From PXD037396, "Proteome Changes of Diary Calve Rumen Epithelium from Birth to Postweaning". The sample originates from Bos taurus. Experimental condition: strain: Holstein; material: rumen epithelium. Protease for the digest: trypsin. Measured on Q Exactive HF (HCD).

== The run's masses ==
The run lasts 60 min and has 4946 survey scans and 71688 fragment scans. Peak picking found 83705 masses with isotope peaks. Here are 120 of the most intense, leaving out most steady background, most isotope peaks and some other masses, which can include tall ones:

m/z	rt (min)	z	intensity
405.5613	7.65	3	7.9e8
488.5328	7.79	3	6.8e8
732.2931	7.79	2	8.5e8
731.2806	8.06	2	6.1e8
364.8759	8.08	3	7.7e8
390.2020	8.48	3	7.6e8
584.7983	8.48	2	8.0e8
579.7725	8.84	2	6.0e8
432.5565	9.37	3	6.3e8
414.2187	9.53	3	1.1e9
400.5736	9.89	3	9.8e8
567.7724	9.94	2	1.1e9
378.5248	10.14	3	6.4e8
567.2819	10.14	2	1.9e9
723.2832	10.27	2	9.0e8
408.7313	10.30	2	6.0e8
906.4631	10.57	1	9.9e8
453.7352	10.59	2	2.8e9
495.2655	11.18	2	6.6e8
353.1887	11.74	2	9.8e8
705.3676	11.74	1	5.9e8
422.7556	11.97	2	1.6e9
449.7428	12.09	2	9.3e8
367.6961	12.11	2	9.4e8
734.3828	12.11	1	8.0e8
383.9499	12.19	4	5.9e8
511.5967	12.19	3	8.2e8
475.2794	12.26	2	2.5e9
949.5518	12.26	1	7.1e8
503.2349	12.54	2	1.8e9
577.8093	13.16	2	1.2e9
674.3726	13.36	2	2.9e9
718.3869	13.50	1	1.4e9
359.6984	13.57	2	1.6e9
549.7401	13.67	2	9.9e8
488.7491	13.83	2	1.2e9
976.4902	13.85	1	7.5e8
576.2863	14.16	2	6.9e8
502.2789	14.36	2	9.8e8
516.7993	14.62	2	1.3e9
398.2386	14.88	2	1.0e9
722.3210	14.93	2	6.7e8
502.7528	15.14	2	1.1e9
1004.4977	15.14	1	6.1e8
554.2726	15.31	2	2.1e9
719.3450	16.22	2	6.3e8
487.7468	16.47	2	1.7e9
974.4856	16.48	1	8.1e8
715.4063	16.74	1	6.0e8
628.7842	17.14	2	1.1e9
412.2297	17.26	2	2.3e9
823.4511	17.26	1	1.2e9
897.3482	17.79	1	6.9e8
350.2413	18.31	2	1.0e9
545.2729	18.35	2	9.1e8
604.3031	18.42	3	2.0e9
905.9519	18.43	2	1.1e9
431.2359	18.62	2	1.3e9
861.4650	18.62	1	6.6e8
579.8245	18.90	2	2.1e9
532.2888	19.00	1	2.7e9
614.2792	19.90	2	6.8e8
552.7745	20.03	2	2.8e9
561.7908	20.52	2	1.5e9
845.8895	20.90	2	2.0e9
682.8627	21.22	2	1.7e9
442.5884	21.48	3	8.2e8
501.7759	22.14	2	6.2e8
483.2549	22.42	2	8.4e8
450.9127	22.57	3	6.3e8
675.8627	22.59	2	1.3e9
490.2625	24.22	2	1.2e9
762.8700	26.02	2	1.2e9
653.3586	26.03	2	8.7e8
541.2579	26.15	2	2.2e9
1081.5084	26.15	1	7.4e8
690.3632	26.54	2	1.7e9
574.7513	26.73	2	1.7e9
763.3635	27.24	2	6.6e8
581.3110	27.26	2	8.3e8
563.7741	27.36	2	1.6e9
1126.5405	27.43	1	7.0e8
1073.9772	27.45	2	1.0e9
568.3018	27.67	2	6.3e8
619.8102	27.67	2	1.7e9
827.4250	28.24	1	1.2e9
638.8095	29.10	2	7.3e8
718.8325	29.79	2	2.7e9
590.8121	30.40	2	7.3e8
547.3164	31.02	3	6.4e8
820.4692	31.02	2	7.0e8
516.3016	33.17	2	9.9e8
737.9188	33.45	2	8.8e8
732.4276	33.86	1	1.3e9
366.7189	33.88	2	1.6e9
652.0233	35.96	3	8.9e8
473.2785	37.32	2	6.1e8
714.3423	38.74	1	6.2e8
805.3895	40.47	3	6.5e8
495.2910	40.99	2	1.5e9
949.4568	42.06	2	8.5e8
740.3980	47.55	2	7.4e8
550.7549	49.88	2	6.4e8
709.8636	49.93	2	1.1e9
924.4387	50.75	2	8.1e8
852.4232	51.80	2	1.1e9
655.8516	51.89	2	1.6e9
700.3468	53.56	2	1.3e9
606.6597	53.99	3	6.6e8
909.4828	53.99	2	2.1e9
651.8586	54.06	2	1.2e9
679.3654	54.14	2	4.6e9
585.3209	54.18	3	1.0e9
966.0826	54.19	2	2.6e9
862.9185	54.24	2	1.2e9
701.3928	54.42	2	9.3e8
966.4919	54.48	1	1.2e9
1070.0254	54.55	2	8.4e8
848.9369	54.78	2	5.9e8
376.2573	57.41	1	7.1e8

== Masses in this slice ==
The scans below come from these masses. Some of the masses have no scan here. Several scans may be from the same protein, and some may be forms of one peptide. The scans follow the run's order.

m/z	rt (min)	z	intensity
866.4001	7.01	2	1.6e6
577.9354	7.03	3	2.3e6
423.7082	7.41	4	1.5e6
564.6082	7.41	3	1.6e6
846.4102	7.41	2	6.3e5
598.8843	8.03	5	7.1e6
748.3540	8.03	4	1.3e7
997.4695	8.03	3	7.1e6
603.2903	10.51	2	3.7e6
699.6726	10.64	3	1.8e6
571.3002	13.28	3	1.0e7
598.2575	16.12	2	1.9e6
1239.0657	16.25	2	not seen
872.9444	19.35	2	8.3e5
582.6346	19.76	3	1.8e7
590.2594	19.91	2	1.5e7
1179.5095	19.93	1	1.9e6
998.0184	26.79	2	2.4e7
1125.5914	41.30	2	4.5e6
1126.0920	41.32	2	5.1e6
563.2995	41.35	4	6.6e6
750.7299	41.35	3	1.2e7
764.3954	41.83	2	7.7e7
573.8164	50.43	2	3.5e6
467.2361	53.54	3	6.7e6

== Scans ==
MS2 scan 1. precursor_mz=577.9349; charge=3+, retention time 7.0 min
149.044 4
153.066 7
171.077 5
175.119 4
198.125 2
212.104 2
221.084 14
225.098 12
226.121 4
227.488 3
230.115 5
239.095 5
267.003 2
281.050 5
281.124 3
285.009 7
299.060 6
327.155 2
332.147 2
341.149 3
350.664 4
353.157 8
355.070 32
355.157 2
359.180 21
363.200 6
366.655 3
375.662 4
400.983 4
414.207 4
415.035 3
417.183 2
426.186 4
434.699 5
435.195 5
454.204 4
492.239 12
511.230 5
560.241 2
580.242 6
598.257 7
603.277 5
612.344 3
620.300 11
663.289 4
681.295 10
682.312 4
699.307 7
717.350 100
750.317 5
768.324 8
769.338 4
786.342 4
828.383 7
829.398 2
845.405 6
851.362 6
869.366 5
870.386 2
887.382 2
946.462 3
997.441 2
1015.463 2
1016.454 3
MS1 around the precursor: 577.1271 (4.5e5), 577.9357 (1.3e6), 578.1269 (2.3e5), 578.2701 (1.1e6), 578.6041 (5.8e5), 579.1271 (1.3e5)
Possible peptides:
1) SHQTGSTSTQPQESTR (secure, 99%)
Source protein: Cornulin (CRNN, A0A3Q1M0A1)
Fragment annotation:
y1	175.119
y3	363.200
y4	492.239
y5	620.300
y6	717.350
y6++	359.180
y7	845.405
y8	946.462
b2	225.098
b3	353.157
b4	454.204
b5	511.230
b6	598.257
b7	699.307
b8	786.342
b9	887.382
y5-NH3	603.277
y6-NH3++	350.664
y7-NH3	828.383
y7-H2O++	414.207
y9-NH3	1016.454
b6-H2O	580.242
b7-H2O	681.295
b7-H2O++	341.149
b8-H2O	768.324
b9-H2O	869.366
b9-H2O++	435.195
b10-H2O	997.441
int(QP-CO)	198.125
int(QT-H2O)	212.104
int(QP)	226.121
int(QT)	230.115

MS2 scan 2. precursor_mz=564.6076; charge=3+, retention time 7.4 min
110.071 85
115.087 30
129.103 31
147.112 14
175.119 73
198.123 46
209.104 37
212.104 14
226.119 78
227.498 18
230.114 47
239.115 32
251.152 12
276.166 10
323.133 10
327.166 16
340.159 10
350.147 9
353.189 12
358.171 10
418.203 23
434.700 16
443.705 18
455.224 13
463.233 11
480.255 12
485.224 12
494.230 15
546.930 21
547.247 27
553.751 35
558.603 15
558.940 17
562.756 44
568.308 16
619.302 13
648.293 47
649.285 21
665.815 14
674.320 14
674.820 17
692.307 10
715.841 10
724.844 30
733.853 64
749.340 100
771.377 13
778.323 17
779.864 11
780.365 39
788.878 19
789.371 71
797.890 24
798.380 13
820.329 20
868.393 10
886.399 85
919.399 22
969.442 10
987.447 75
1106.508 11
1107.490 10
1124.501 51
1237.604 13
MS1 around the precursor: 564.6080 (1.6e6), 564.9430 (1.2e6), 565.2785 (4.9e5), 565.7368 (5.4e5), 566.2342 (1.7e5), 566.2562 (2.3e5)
Possible peptides:
1) PQTQIHTHTTEQDR (secure, 99%)
Source protein: Cornulin (CRNN, A0A3Q1M0A1)
Fragment annotation:
y1	175.119
y3	418.203
y4	547.247
y5	648.293
y6	749.340
y7	886.399
y7++	443.705
y8	987.447
y8++	494.230
y9	1124.501
y9++	562.756
y10	1237.604
y10++	619.302
y12++	733.853
y13++	797.890
b2	226.119
b3	327.166
b4	455.224
b5	568.308
b6++	353.189
y7-H2O	868.393
y7-H2O++	434.700
y8-H2O	969.442
y8-H2O++	485.224
y9-H2O	1106.508
y9-NH3	1107.490
y9-H2O++	553.751
y11-H2O++	674.320
y11-NH3++	674.820
y12-H2O++	724.844
y13-H2O++	788.878
y13-NH3++	789.371
b8-H2O++	463.233
a2	198.123
precursor-H2O+++	558.603
int(QT-H2O)	212.104
int(QT)	230.114
int(HT)	239.115
int(IH)	251.152
int(THT)	340.159
int(QTQ)	358.171
int(TQIH)	480.255
H immonium	110.071
precursor-H2O+++ isotope	558.940

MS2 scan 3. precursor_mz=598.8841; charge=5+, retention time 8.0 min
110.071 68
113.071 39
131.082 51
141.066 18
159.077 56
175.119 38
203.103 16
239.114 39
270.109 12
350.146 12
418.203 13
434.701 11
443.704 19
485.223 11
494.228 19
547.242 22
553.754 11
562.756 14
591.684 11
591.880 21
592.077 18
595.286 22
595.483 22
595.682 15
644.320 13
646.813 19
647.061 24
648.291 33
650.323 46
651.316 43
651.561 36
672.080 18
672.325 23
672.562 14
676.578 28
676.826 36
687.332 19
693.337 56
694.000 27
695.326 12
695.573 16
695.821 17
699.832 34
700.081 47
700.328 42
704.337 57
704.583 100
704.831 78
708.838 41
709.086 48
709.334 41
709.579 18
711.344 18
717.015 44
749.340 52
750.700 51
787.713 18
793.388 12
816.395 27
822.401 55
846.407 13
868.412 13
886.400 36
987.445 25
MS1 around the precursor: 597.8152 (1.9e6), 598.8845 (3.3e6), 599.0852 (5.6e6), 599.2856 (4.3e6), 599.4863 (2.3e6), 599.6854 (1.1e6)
Relative to scan 2, this peptide measures about 1298.58 Da heavier. Shared peaks include that scan's y4, y5, y6, y7, y7++, y8, y8++ and y9++.
Possible peptides:
1) GTETHSQTAETRPQTQIHTHTTEQDR (secure, 99%)
Source protein: Cornulin (CRNN, A0A3Q1M0A1)
Fragment annotation:
y1	175.119
y3	418.203
y4	547.242
y5	648.291
y6	749.340
y7	886.400
y7++	443.704
y8	987.445
y8++	494.228
y9++	562.756
y14++	846.407
y16+++	650.323
y17+++	693.337
y18+++	717.015
y19+++	750.700
y20+++	793.388
y21+++	822.401
b2	159.077
y7-H2O++	434.701
y8-H2O++	485.223
y9-H2O++	553.754
b2-H2O	141.066
b3-H2O	270.109
a2	131.082
precursor-H2O^5	595.286
precursor-NH3^5	595.483
int(TT)	203.103
int(TH)	239.114
H immonium	110.071
precursor-NH3^5 isotope	595.682

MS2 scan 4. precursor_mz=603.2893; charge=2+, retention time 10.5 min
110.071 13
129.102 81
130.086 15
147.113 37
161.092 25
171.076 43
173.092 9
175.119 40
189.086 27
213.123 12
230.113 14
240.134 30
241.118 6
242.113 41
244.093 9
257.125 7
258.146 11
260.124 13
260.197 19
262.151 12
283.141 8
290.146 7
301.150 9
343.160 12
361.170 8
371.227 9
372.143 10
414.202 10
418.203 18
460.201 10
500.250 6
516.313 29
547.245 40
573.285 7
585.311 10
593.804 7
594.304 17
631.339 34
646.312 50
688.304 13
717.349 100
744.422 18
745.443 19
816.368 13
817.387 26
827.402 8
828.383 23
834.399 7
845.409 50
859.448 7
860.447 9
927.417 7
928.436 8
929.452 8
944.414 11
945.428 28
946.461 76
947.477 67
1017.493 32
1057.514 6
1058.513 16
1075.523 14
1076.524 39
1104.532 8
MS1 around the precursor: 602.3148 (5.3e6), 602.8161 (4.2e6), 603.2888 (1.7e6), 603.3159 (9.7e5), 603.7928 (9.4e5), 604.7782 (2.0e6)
Possible peptides:
1) TSATQAVEQDR (secure, 99%)
Source protein: Cornulin (CRNN, A0A3Q1M0A1)
Fragment annotation:
y1	175.119
y2	290.146
y3	418.203
y4	547.245
y5	646.312
y6	717.349
y7	845.409
y8	946.461
y9	1017.493
y10	1104.532
b2	189.086
b3	260.124
b4	361.170
y7-H2O	827.402
y7-NH3	828.383
y7-H2O++	414.202
y9-H2O++	500.250
b2-H2O	171.076
b3-H2O	242.113
b4-H2O	343.160
a2	161.092
int(AT)	173.092
int(TQ)	230.113
int(QD)	244.093
int(ATQ-H2O)	283.141
int(ATQ)	301.150

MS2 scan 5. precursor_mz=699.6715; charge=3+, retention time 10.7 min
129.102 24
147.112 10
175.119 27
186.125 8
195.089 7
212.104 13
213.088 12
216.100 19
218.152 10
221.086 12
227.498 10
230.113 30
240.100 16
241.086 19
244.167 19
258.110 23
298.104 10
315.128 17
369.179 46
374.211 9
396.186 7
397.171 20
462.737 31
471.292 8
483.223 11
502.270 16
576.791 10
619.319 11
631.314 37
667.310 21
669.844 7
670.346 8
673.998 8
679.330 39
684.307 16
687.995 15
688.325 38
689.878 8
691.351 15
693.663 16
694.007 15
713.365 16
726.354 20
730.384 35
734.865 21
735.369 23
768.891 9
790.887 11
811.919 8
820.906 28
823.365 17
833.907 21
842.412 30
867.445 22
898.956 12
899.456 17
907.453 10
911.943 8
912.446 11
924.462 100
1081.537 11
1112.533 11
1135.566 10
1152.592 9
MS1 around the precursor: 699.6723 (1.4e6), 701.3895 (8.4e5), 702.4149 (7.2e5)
Possible peptides:
1) QEGVSQSTQAR[Deamidated]GHVEQAQR (probable, 90%)
Source protein: Cornulin (CRNN, A0A3Q1M0A1)
Fragment annotation:
y1	175.119
y3	374.211
y4	502.270
y5	631.314
y6	730.384
y7	867.445
y8	924.462
y8++	462.737
y9	1081.537
y10	1152.592
y10++	576.791
y12++	691.351
y13++	734.865
y15++	842.412
b2	258.110
b3	315.128
b13++	684.307
y6-NH3	713.365
y8-NH3	907.453
y10-NH3	1135.566
y13-NH3++	726.354
y15-NH3++	833.907
y17-NH3++	911.943
b2-H2O	240.100
b2-NH3	241.086
b3-NH3	298.104
b4-H2O	396.186
b4-NH3	397.171
b5-H2O	483.223
a2	230.113
precursor-H2O+++	693.663
precursor-NH3+++	694.007
int(GH)	195.089
y13++ isotope	735.369
y17-NH3++ isotope	912.446

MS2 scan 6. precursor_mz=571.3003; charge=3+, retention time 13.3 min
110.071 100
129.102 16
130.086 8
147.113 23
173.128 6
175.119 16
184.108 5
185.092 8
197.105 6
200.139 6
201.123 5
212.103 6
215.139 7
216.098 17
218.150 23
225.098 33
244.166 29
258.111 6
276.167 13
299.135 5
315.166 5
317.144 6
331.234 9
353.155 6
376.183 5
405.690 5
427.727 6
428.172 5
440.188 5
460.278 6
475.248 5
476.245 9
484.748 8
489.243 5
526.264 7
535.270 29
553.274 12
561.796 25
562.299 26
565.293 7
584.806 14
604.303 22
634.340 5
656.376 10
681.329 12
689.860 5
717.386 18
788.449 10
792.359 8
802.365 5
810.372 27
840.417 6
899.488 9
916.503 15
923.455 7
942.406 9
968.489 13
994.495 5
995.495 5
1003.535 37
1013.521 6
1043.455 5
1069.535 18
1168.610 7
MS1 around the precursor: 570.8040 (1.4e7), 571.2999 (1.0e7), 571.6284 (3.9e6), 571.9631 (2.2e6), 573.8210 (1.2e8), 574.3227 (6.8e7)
Possible peptides:
1) QTSQVVTGGHIQAETR (probable, 90%)
Source protein: Cornulin (CRNN, A0A3Q1M0A1)
Fragment annotation:
y1	175.119
y2	276.167
y4	476.245
y5	604.303
y6	717.386
y7++	427.727
y9	968.489
y9++	484.748
y10	1069.535
y10++	535.270
y11	1168.610
y11++	584.806
y12++	634.340
b3	317.144
b10	995.495
y13-NH3++	689.860
b2-H2O	212.103
b3-H2O	299.135
b4-NH3	428.172
b5-H2O	526.264
b9-H2O	840.417
b10-H2O++	489.243
precursor-H2O+++	565.293
int(VT-CO)	173.128
int(VT)	201.123
int(SQ)	216.098
int(SQV)	315.166
int(TGGH)	353.155
H immonium	110.071

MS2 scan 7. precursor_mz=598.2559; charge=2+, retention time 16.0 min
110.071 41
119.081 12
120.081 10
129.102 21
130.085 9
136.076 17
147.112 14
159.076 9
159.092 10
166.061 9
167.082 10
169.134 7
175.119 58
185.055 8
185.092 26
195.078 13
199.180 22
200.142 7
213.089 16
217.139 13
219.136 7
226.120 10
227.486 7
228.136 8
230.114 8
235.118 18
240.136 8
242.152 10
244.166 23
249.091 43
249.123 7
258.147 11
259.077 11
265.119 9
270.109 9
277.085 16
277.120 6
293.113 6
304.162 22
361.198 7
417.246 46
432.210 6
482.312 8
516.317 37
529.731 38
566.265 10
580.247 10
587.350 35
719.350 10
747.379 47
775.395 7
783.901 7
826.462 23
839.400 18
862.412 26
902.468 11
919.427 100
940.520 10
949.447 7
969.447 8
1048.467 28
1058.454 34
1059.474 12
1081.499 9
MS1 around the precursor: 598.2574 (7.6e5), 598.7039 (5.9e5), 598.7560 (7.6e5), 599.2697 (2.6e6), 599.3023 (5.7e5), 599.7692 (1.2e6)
Possible peptides:
1) M[Oxidation]EGDC[Carbamidomethyl]AVLER (secure, 99%)
Source protein: Cornulin (CRNN, A0A3Q1M0A1)
Fragment annotation:
y1	175.119
y2	304.162
y3	417.246
y4	516.317
y5	587.350
y6	747.379
y7	862.412
y8	919.427
y9	1048.467
b2	277.085
b2-CH4SO	213.089
b2-H2O	259.077
b3-CH4SO	270.109
a2	249.091

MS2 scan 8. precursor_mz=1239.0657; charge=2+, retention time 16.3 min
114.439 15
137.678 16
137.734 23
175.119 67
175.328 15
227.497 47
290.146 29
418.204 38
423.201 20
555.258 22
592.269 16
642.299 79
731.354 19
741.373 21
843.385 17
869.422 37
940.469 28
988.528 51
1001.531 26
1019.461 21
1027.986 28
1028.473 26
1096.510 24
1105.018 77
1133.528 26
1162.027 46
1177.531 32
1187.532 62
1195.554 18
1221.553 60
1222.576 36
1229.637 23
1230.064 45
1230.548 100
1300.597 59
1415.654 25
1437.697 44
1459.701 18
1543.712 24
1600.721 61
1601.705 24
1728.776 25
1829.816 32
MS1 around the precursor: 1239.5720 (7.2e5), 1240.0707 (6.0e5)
Possible peptides:
1) GPGGPGPQTQGQDISC[Carbamidomethyl]AQVSHQDR (secure, 99%)
Source protein: Cornulin (CRNN, A0A3Q1M0A1)
Fragment annotation:
y1	175.119
y2	290.146
y3	418.204
y4	555.258
y5	642.299
y6	741.373
y7	869.422
y8	940.469
y10	1187.532
y11	1300.597
y12	1415.654
y13	1543.712
y14	1600.721
y15	1728.776
y16	1829.816
y18++	1027.986
y20++	1105.018
y21++	1133.528
y22++	1162.027
b6	423.201
b13	1177.531
y18-NH3++	1019.461
y20-NH3++	1096.510
b9-H2O	731.354
precursor-H2O++	1230.064
precursor-NH3++	1230.548

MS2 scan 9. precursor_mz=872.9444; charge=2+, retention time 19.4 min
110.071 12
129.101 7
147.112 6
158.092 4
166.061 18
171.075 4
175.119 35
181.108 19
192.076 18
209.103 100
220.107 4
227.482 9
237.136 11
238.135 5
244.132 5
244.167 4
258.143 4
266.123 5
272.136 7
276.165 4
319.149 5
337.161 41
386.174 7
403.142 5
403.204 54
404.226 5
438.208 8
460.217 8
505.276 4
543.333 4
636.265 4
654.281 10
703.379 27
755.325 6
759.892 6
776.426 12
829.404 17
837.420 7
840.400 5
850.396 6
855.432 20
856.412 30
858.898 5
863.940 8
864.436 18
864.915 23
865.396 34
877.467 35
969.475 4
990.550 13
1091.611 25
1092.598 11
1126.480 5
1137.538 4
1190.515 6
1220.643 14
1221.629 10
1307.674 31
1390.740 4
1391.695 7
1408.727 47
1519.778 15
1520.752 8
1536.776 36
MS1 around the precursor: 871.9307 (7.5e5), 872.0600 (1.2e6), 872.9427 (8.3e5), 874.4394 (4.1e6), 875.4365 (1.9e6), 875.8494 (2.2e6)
Possible peptides:
1) AHQTSETITGTITQTR (secure, 99%)
Source protein: Cornulin (CRNN, A0A3Q1M0A1)
Fragment annotation:
y1	175.119
y2	276.165
y3	404.226
y4	505.276
y7	776.426
y8	877.467
y9	990.550
y10	1091.611
y11	1220.643
y12	1307.674
y13	1408.727
y14	1536.776
y15++	837.420
b2	209.103
b3	337.161
b4	438.208
b6	654.281
b7	755.325
b9	969.475
y1-NH3	158.092
y13-H2O	1390.740
y13-NH3	1391.695
y14-NH3	1519.778
y14-H2O++	759.892
b3-H2O	319.149
b6-H2O	636.265
b8-H2O	850.396
a2	181.108
precursor-H2O++	863.940
precursor-NH3++	864.436
int(HQ)	266.123
H immonium	110.071

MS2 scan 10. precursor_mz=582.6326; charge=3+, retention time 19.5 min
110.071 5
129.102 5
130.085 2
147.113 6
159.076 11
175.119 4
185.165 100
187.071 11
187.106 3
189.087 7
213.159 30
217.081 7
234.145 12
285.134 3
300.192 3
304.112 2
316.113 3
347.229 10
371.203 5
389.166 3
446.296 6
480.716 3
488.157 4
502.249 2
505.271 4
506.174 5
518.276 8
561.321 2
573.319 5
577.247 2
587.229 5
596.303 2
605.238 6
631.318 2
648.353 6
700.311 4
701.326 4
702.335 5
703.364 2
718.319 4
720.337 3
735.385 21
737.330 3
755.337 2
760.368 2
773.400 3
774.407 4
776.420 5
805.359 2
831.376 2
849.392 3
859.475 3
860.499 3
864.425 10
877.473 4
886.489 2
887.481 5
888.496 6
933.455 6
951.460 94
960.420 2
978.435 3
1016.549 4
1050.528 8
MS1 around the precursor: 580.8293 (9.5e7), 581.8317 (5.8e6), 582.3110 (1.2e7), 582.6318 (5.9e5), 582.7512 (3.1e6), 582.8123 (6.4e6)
Possible peptides:
1) AHQTSETITGTITQTR isolated at M+1 (uncertain, 50%)
2) other (uncertain, 50%)
Source protein: Cornulin (CRNN, A0A3Q1M0A1), if the peptide is right
Fragment annotation:
y1	175.119
y4	505.271
y7	776.420
y8	877.473
b7	755.337
y8-H2O	859.475
b7-H2O	737.330
b9-H2O	951.460
H immonium	110.071

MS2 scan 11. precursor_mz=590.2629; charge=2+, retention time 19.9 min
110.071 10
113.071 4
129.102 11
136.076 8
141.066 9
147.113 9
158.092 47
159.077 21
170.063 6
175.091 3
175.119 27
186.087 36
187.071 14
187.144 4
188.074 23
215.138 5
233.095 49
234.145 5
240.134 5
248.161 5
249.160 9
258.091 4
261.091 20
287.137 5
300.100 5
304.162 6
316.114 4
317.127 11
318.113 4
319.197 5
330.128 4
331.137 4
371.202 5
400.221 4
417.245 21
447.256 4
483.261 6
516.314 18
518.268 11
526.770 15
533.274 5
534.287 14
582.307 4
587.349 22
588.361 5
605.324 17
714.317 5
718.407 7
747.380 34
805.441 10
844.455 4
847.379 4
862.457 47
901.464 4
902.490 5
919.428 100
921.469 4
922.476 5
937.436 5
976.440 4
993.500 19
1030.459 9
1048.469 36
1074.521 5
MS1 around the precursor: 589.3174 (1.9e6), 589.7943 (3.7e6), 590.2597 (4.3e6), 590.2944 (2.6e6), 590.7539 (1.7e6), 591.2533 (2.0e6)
Compared with scan 7, this peptide measures about 15.99 Da lighter. Shared peaks include scan 7's y1, y2, y3, y4, y5, y6, y8 and y9.
Possible peptides:
1) MEGDC[Carbamidomethyl]AVLER (secure, 99%)
Source protein: Cornulin (CRNN, A0A3Q1M0A1)
Fragment annotation:
y1	175.119
y2	304.162
y3	417.245
y4	516.314
y5	587.349
y6	747.380
y8	919.428
y9	1048.469
b2	261.091
b3	318.113
y1-NH3	158.092
y2-NH3	287.137
y3-NH3	400.221
y9-H2O	1030.459
b3-H2O	300.100
a2	233.095
int(EG-CO)	159.077
int(EG)	187.071

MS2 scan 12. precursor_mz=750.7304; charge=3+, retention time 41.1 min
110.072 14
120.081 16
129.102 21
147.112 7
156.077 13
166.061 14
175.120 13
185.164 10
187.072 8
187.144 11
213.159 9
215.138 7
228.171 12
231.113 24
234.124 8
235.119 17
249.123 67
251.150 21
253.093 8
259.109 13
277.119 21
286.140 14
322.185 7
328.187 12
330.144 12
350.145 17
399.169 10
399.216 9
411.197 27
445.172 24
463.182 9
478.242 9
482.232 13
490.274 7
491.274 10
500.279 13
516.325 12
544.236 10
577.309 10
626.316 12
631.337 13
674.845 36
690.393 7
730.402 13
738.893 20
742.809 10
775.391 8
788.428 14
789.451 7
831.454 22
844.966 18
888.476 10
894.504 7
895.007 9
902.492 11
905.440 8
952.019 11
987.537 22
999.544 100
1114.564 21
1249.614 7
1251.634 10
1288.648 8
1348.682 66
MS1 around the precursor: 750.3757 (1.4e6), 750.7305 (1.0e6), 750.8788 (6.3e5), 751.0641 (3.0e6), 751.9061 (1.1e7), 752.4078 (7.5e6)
Possible peptides:
1) EFADVIVKPHDPATVDEVLR (secure, 99%)
Source protein: Cornulin (CRNN, A0A3Q1M0A1)
Fragment annotation:
y1	175.120
y5	631.337
y6	730.402
y7	831.454
y10	1114.564
y13++	738.893
y14++	788.428
y15++	844.966
y16++	894.504
y17++	952.019
y18++	987.537
b2	277.119
b4	463.182
b8	902.492
b9	999.544
b9++	500.279
b11	1251.634
b11++	626.316
b12	1348.682
b12++	674.845
b2-H2O	259.109
b3-H2O	330.144
b4-H2O	445.172
b5-H2O	544.236
b9-H2O++	491.274
a2	249.123
int(VI-CO)	185.164
int(AD)	187.072
int(VI)	213.159
int(VK)	228.171
int(PH)	235.119
int(HD)	253.093
int(ADV)	286.140
int(DVI)	328.187
int(PHD)	350.145
int(KPHD)	478.242
H immonium	110.072
F immonium	120.081
y16++ isotope	895.007

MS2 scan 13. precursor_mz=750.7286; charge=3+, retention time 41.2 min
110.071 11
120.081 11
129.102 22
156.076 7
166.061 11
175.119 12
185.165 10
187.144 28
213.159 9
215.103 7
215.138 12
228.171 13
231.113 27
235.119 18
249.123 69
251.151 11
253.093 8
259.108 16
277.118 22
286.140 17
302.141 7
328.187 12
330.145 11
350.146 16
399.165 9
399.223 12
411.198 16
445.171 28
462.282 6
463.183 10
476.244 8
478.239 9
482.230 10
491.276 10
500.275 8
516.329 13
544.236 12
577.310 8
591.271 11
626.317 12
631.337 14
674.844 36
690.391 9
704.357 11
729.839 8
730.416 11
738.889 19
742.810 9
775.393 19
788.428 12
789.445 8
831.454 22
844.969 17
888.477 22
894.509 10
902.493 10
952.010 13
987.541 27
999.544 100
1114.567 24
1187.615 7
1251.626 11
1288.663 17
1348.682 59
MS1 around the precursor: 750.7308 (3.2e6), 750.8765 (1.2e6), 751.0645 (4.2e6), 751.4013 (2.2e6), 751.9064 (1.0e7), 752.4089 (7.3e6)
The same precursor as scan 12 and at about the same time. Shared peaks include scan 12's y7, y10, y13++, y14++, y15++, y16++, y17++ and y18++.
Possible peptides:
1) EFADVIVKPHDPATVDEVLR (secure, 99%)
Source protein: Cornulin (CRNN, A0A3Q1M0A1)
Fragment annotation:
y1	175.119
y5	631.337
y6	730.416
y7	831.454
y10	1114.567
y13++	738.889
y14++	788.428
y15++	844.969
y16++	894.509
y17++	952.010
y18++	987.541
b2	277.118
b4	463.183
b8	902.493
b9	999.544
b9++	500.275
b11	1251.626
b11++	626.317
b12	1348.682
b12++	674.844
b2-H2O	259.108
b3-H2O	330.145
b4-H2O	445.171
b5-H2O	544.236
b9-H2O++	491.276
a2	249.123
int(VI-CO)	185.165
int(VI)	213.159
int(DV)	215.103
int(VK)	228.171
int(PH)	235.119
int(HD)	253.093
int(ADV)	286.140
int(DVI)	328.187
int(PHD)	350.146
int(ADVI)	399.223
int(VKPH)	462.282
int(KPHD)	478.239
H immonium	110.071
F immonium	120.081

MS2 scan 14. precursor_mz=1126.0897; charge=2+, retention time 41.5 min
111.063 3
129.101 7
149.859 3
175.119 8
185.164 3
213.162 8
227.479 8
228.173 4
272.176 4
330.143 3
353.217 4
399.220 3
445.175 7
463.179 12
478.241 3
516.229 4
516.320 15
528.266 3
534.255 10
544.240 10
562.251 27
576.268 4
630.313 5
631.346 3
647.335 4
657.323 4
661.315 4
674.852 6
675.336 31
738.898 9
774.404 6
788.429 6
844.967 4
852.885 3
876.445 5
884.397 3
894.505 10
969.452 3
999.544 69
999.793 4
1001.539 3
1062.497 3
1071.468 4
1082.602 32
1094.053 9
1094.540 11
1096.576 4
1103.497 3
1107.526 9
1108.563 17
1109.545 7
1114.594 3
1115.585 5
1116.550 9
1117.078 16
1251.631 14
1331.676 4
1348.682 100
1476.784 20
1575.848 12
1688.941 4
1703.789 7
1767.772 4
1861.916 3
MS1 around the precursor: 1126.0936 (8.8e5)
Possible peptides:
1) EFADVIVKPHDPATVDEVLR isolated at M+1 (secure, 99%)
Source protein: Cornulin (CRNN, A0A3Q1M0A1)
Fragment annotation:
y1	175.119
y4	516.320
y5	631.346
y10	1114.594
y13	1476.784
y13++	738.898
y14	1575.848
y14++	788.429
y15	1688.941
y15++	844.967
y16++	894.505
b4	463.179
b5	562.251
b6	675.336
b7	774.404
b9	999.544
b11	1251.631
b12	1348.682
b12++	674.852
y10-H2O	1096.576
b3-H2O	330.143
b4-H2O	445.175
b5-H2O	544.240
b6-H2O	657.323
b12-NH3	1331.676
a5	534.255
precursor-NH3++	1117.078
int(VI-CO)	185.164
int(VI)	213.162
int(KPHD)	478.241

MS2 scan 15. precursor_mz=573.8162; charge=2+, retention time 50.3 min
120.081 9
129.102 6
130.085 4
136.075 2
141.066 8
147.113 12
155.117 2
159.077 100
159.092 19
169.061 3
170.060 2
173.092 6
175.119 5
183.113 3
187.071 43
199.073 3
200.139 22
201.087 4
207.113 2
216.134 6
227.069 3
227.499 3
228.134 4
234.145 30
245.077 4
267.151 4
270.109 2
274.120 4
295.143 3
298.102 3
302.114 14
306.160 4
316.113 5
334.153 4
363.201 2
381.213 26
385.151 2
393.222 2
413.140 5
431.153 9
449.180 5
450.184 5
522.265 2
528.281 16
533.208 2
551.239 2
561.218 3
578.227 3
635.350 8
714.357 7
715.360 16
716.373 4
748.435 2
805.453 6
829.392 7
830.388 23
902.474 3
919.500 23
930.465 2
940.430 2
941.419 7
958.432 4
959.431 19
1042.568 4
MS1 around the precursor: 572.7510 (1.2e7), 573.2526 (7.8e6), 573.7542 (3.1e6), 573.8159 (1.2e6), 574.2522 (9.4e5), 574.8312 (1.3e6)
Possible peptides:
1) NINGIIEAFR (secure, 99%)
Source protein: Cornulin (CRNN, A0A3Q1M0A1)
Fragment annotation:
y1	175.119
y3	393.222
y4	522.265
y5	635.350
y6	748.435
y7	805.453
y8	919.500
b2	228.134
y8-NH3	902.474
a2	200.139
F immonium	120.081
Likely also present: DAEDWFFSK (2+), giving y1 147.113, b2 187.071, y2 234.145, b3 316.113, y3 381.213, y4 528.281, y5 714.357, y7 958.432

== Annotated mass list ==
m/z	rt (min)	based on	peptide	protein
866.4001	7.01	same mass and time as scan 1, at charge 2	SHQTGSTSTQPQESTR	CRNN
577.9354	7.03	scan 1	SHQTGSTSTQPQESTR	CRNN
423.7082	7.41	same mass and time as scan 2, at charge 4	PQTQIHTHTTEQDR	CRNN
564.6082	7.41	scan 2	PQTQIHTHTTEQDR	CRNN
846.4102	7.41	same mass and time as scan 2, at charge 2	PQTQIHTHTTEQDR	CRNN
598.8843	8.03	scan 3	GTETHSQTAETRPQTQIHTHTTEQDR	CRNN
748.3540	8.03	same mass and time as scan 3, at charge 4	GTETHSQTAETRPQTQIHTHTTEQDR	CRNN
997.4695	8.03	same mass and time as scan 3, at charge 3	GTETHSQTAETRPQTQIHTHTTEQDR	CRNN
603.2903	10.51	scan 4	TSATQAVEQDR	CRNN
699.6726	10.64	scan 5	QEGVSQSTQAR[Deamidated]GHVEQAQR	CRNN
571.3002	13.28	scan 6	QTSQVVTGGHIQAETR	CRNN
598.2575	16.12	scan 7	M[Oxidation]EGDC[Carbamidomethyl]AVLER	CRNN
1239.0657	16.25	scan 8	GPGGPGPQTQGQDISC[Carbamidomethyl]AQVSHQDR	CRNN
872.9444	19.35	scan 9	AHQTSETITGTITQTR	CRNN
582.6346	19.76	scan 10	AHQTSETITGTITQTR isolated at M+1 (uncertain)	CRNN, if the peptide is right
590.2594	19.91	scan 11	MEGDC[Carbamidomethyl]AVLER	CRNN
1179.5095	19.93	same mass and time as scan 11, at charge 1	MEGDC[Carbamidomethyl]AVLER	CRNN
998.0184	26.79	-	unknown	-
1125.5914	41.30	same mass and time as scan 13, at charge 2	EFADVIVKPHDPATVDEVLR	CRNN
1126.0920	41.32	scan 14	EFADVIVKPHDPATVDEVLR isolated at M+1	CRNN
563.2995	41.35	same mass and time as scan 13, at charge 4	EFADVIVKPHDPATVDEVLR	CRNN
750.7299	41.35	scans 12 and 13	EFADVIVKPHDPATVDEVLR	CRNN
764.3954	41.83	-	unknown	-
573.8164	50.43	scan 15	NINGIIEAFR	CRNN
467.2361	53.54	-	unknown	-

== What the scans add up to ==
- Scans 1, 2, 3, 4, 5, 6, 7, 8, 9, 11, 12, 13, 14 and 15: 11 peptides of Cornulin (CRNN, A0A3Q1M0A1). These scans cover residues 7-16, 21-30, 40-59, 146-169, 176-194, 220-246, 263-288, 397-412 and 423-438 of its 841 residues. Scan 10 may belong here too.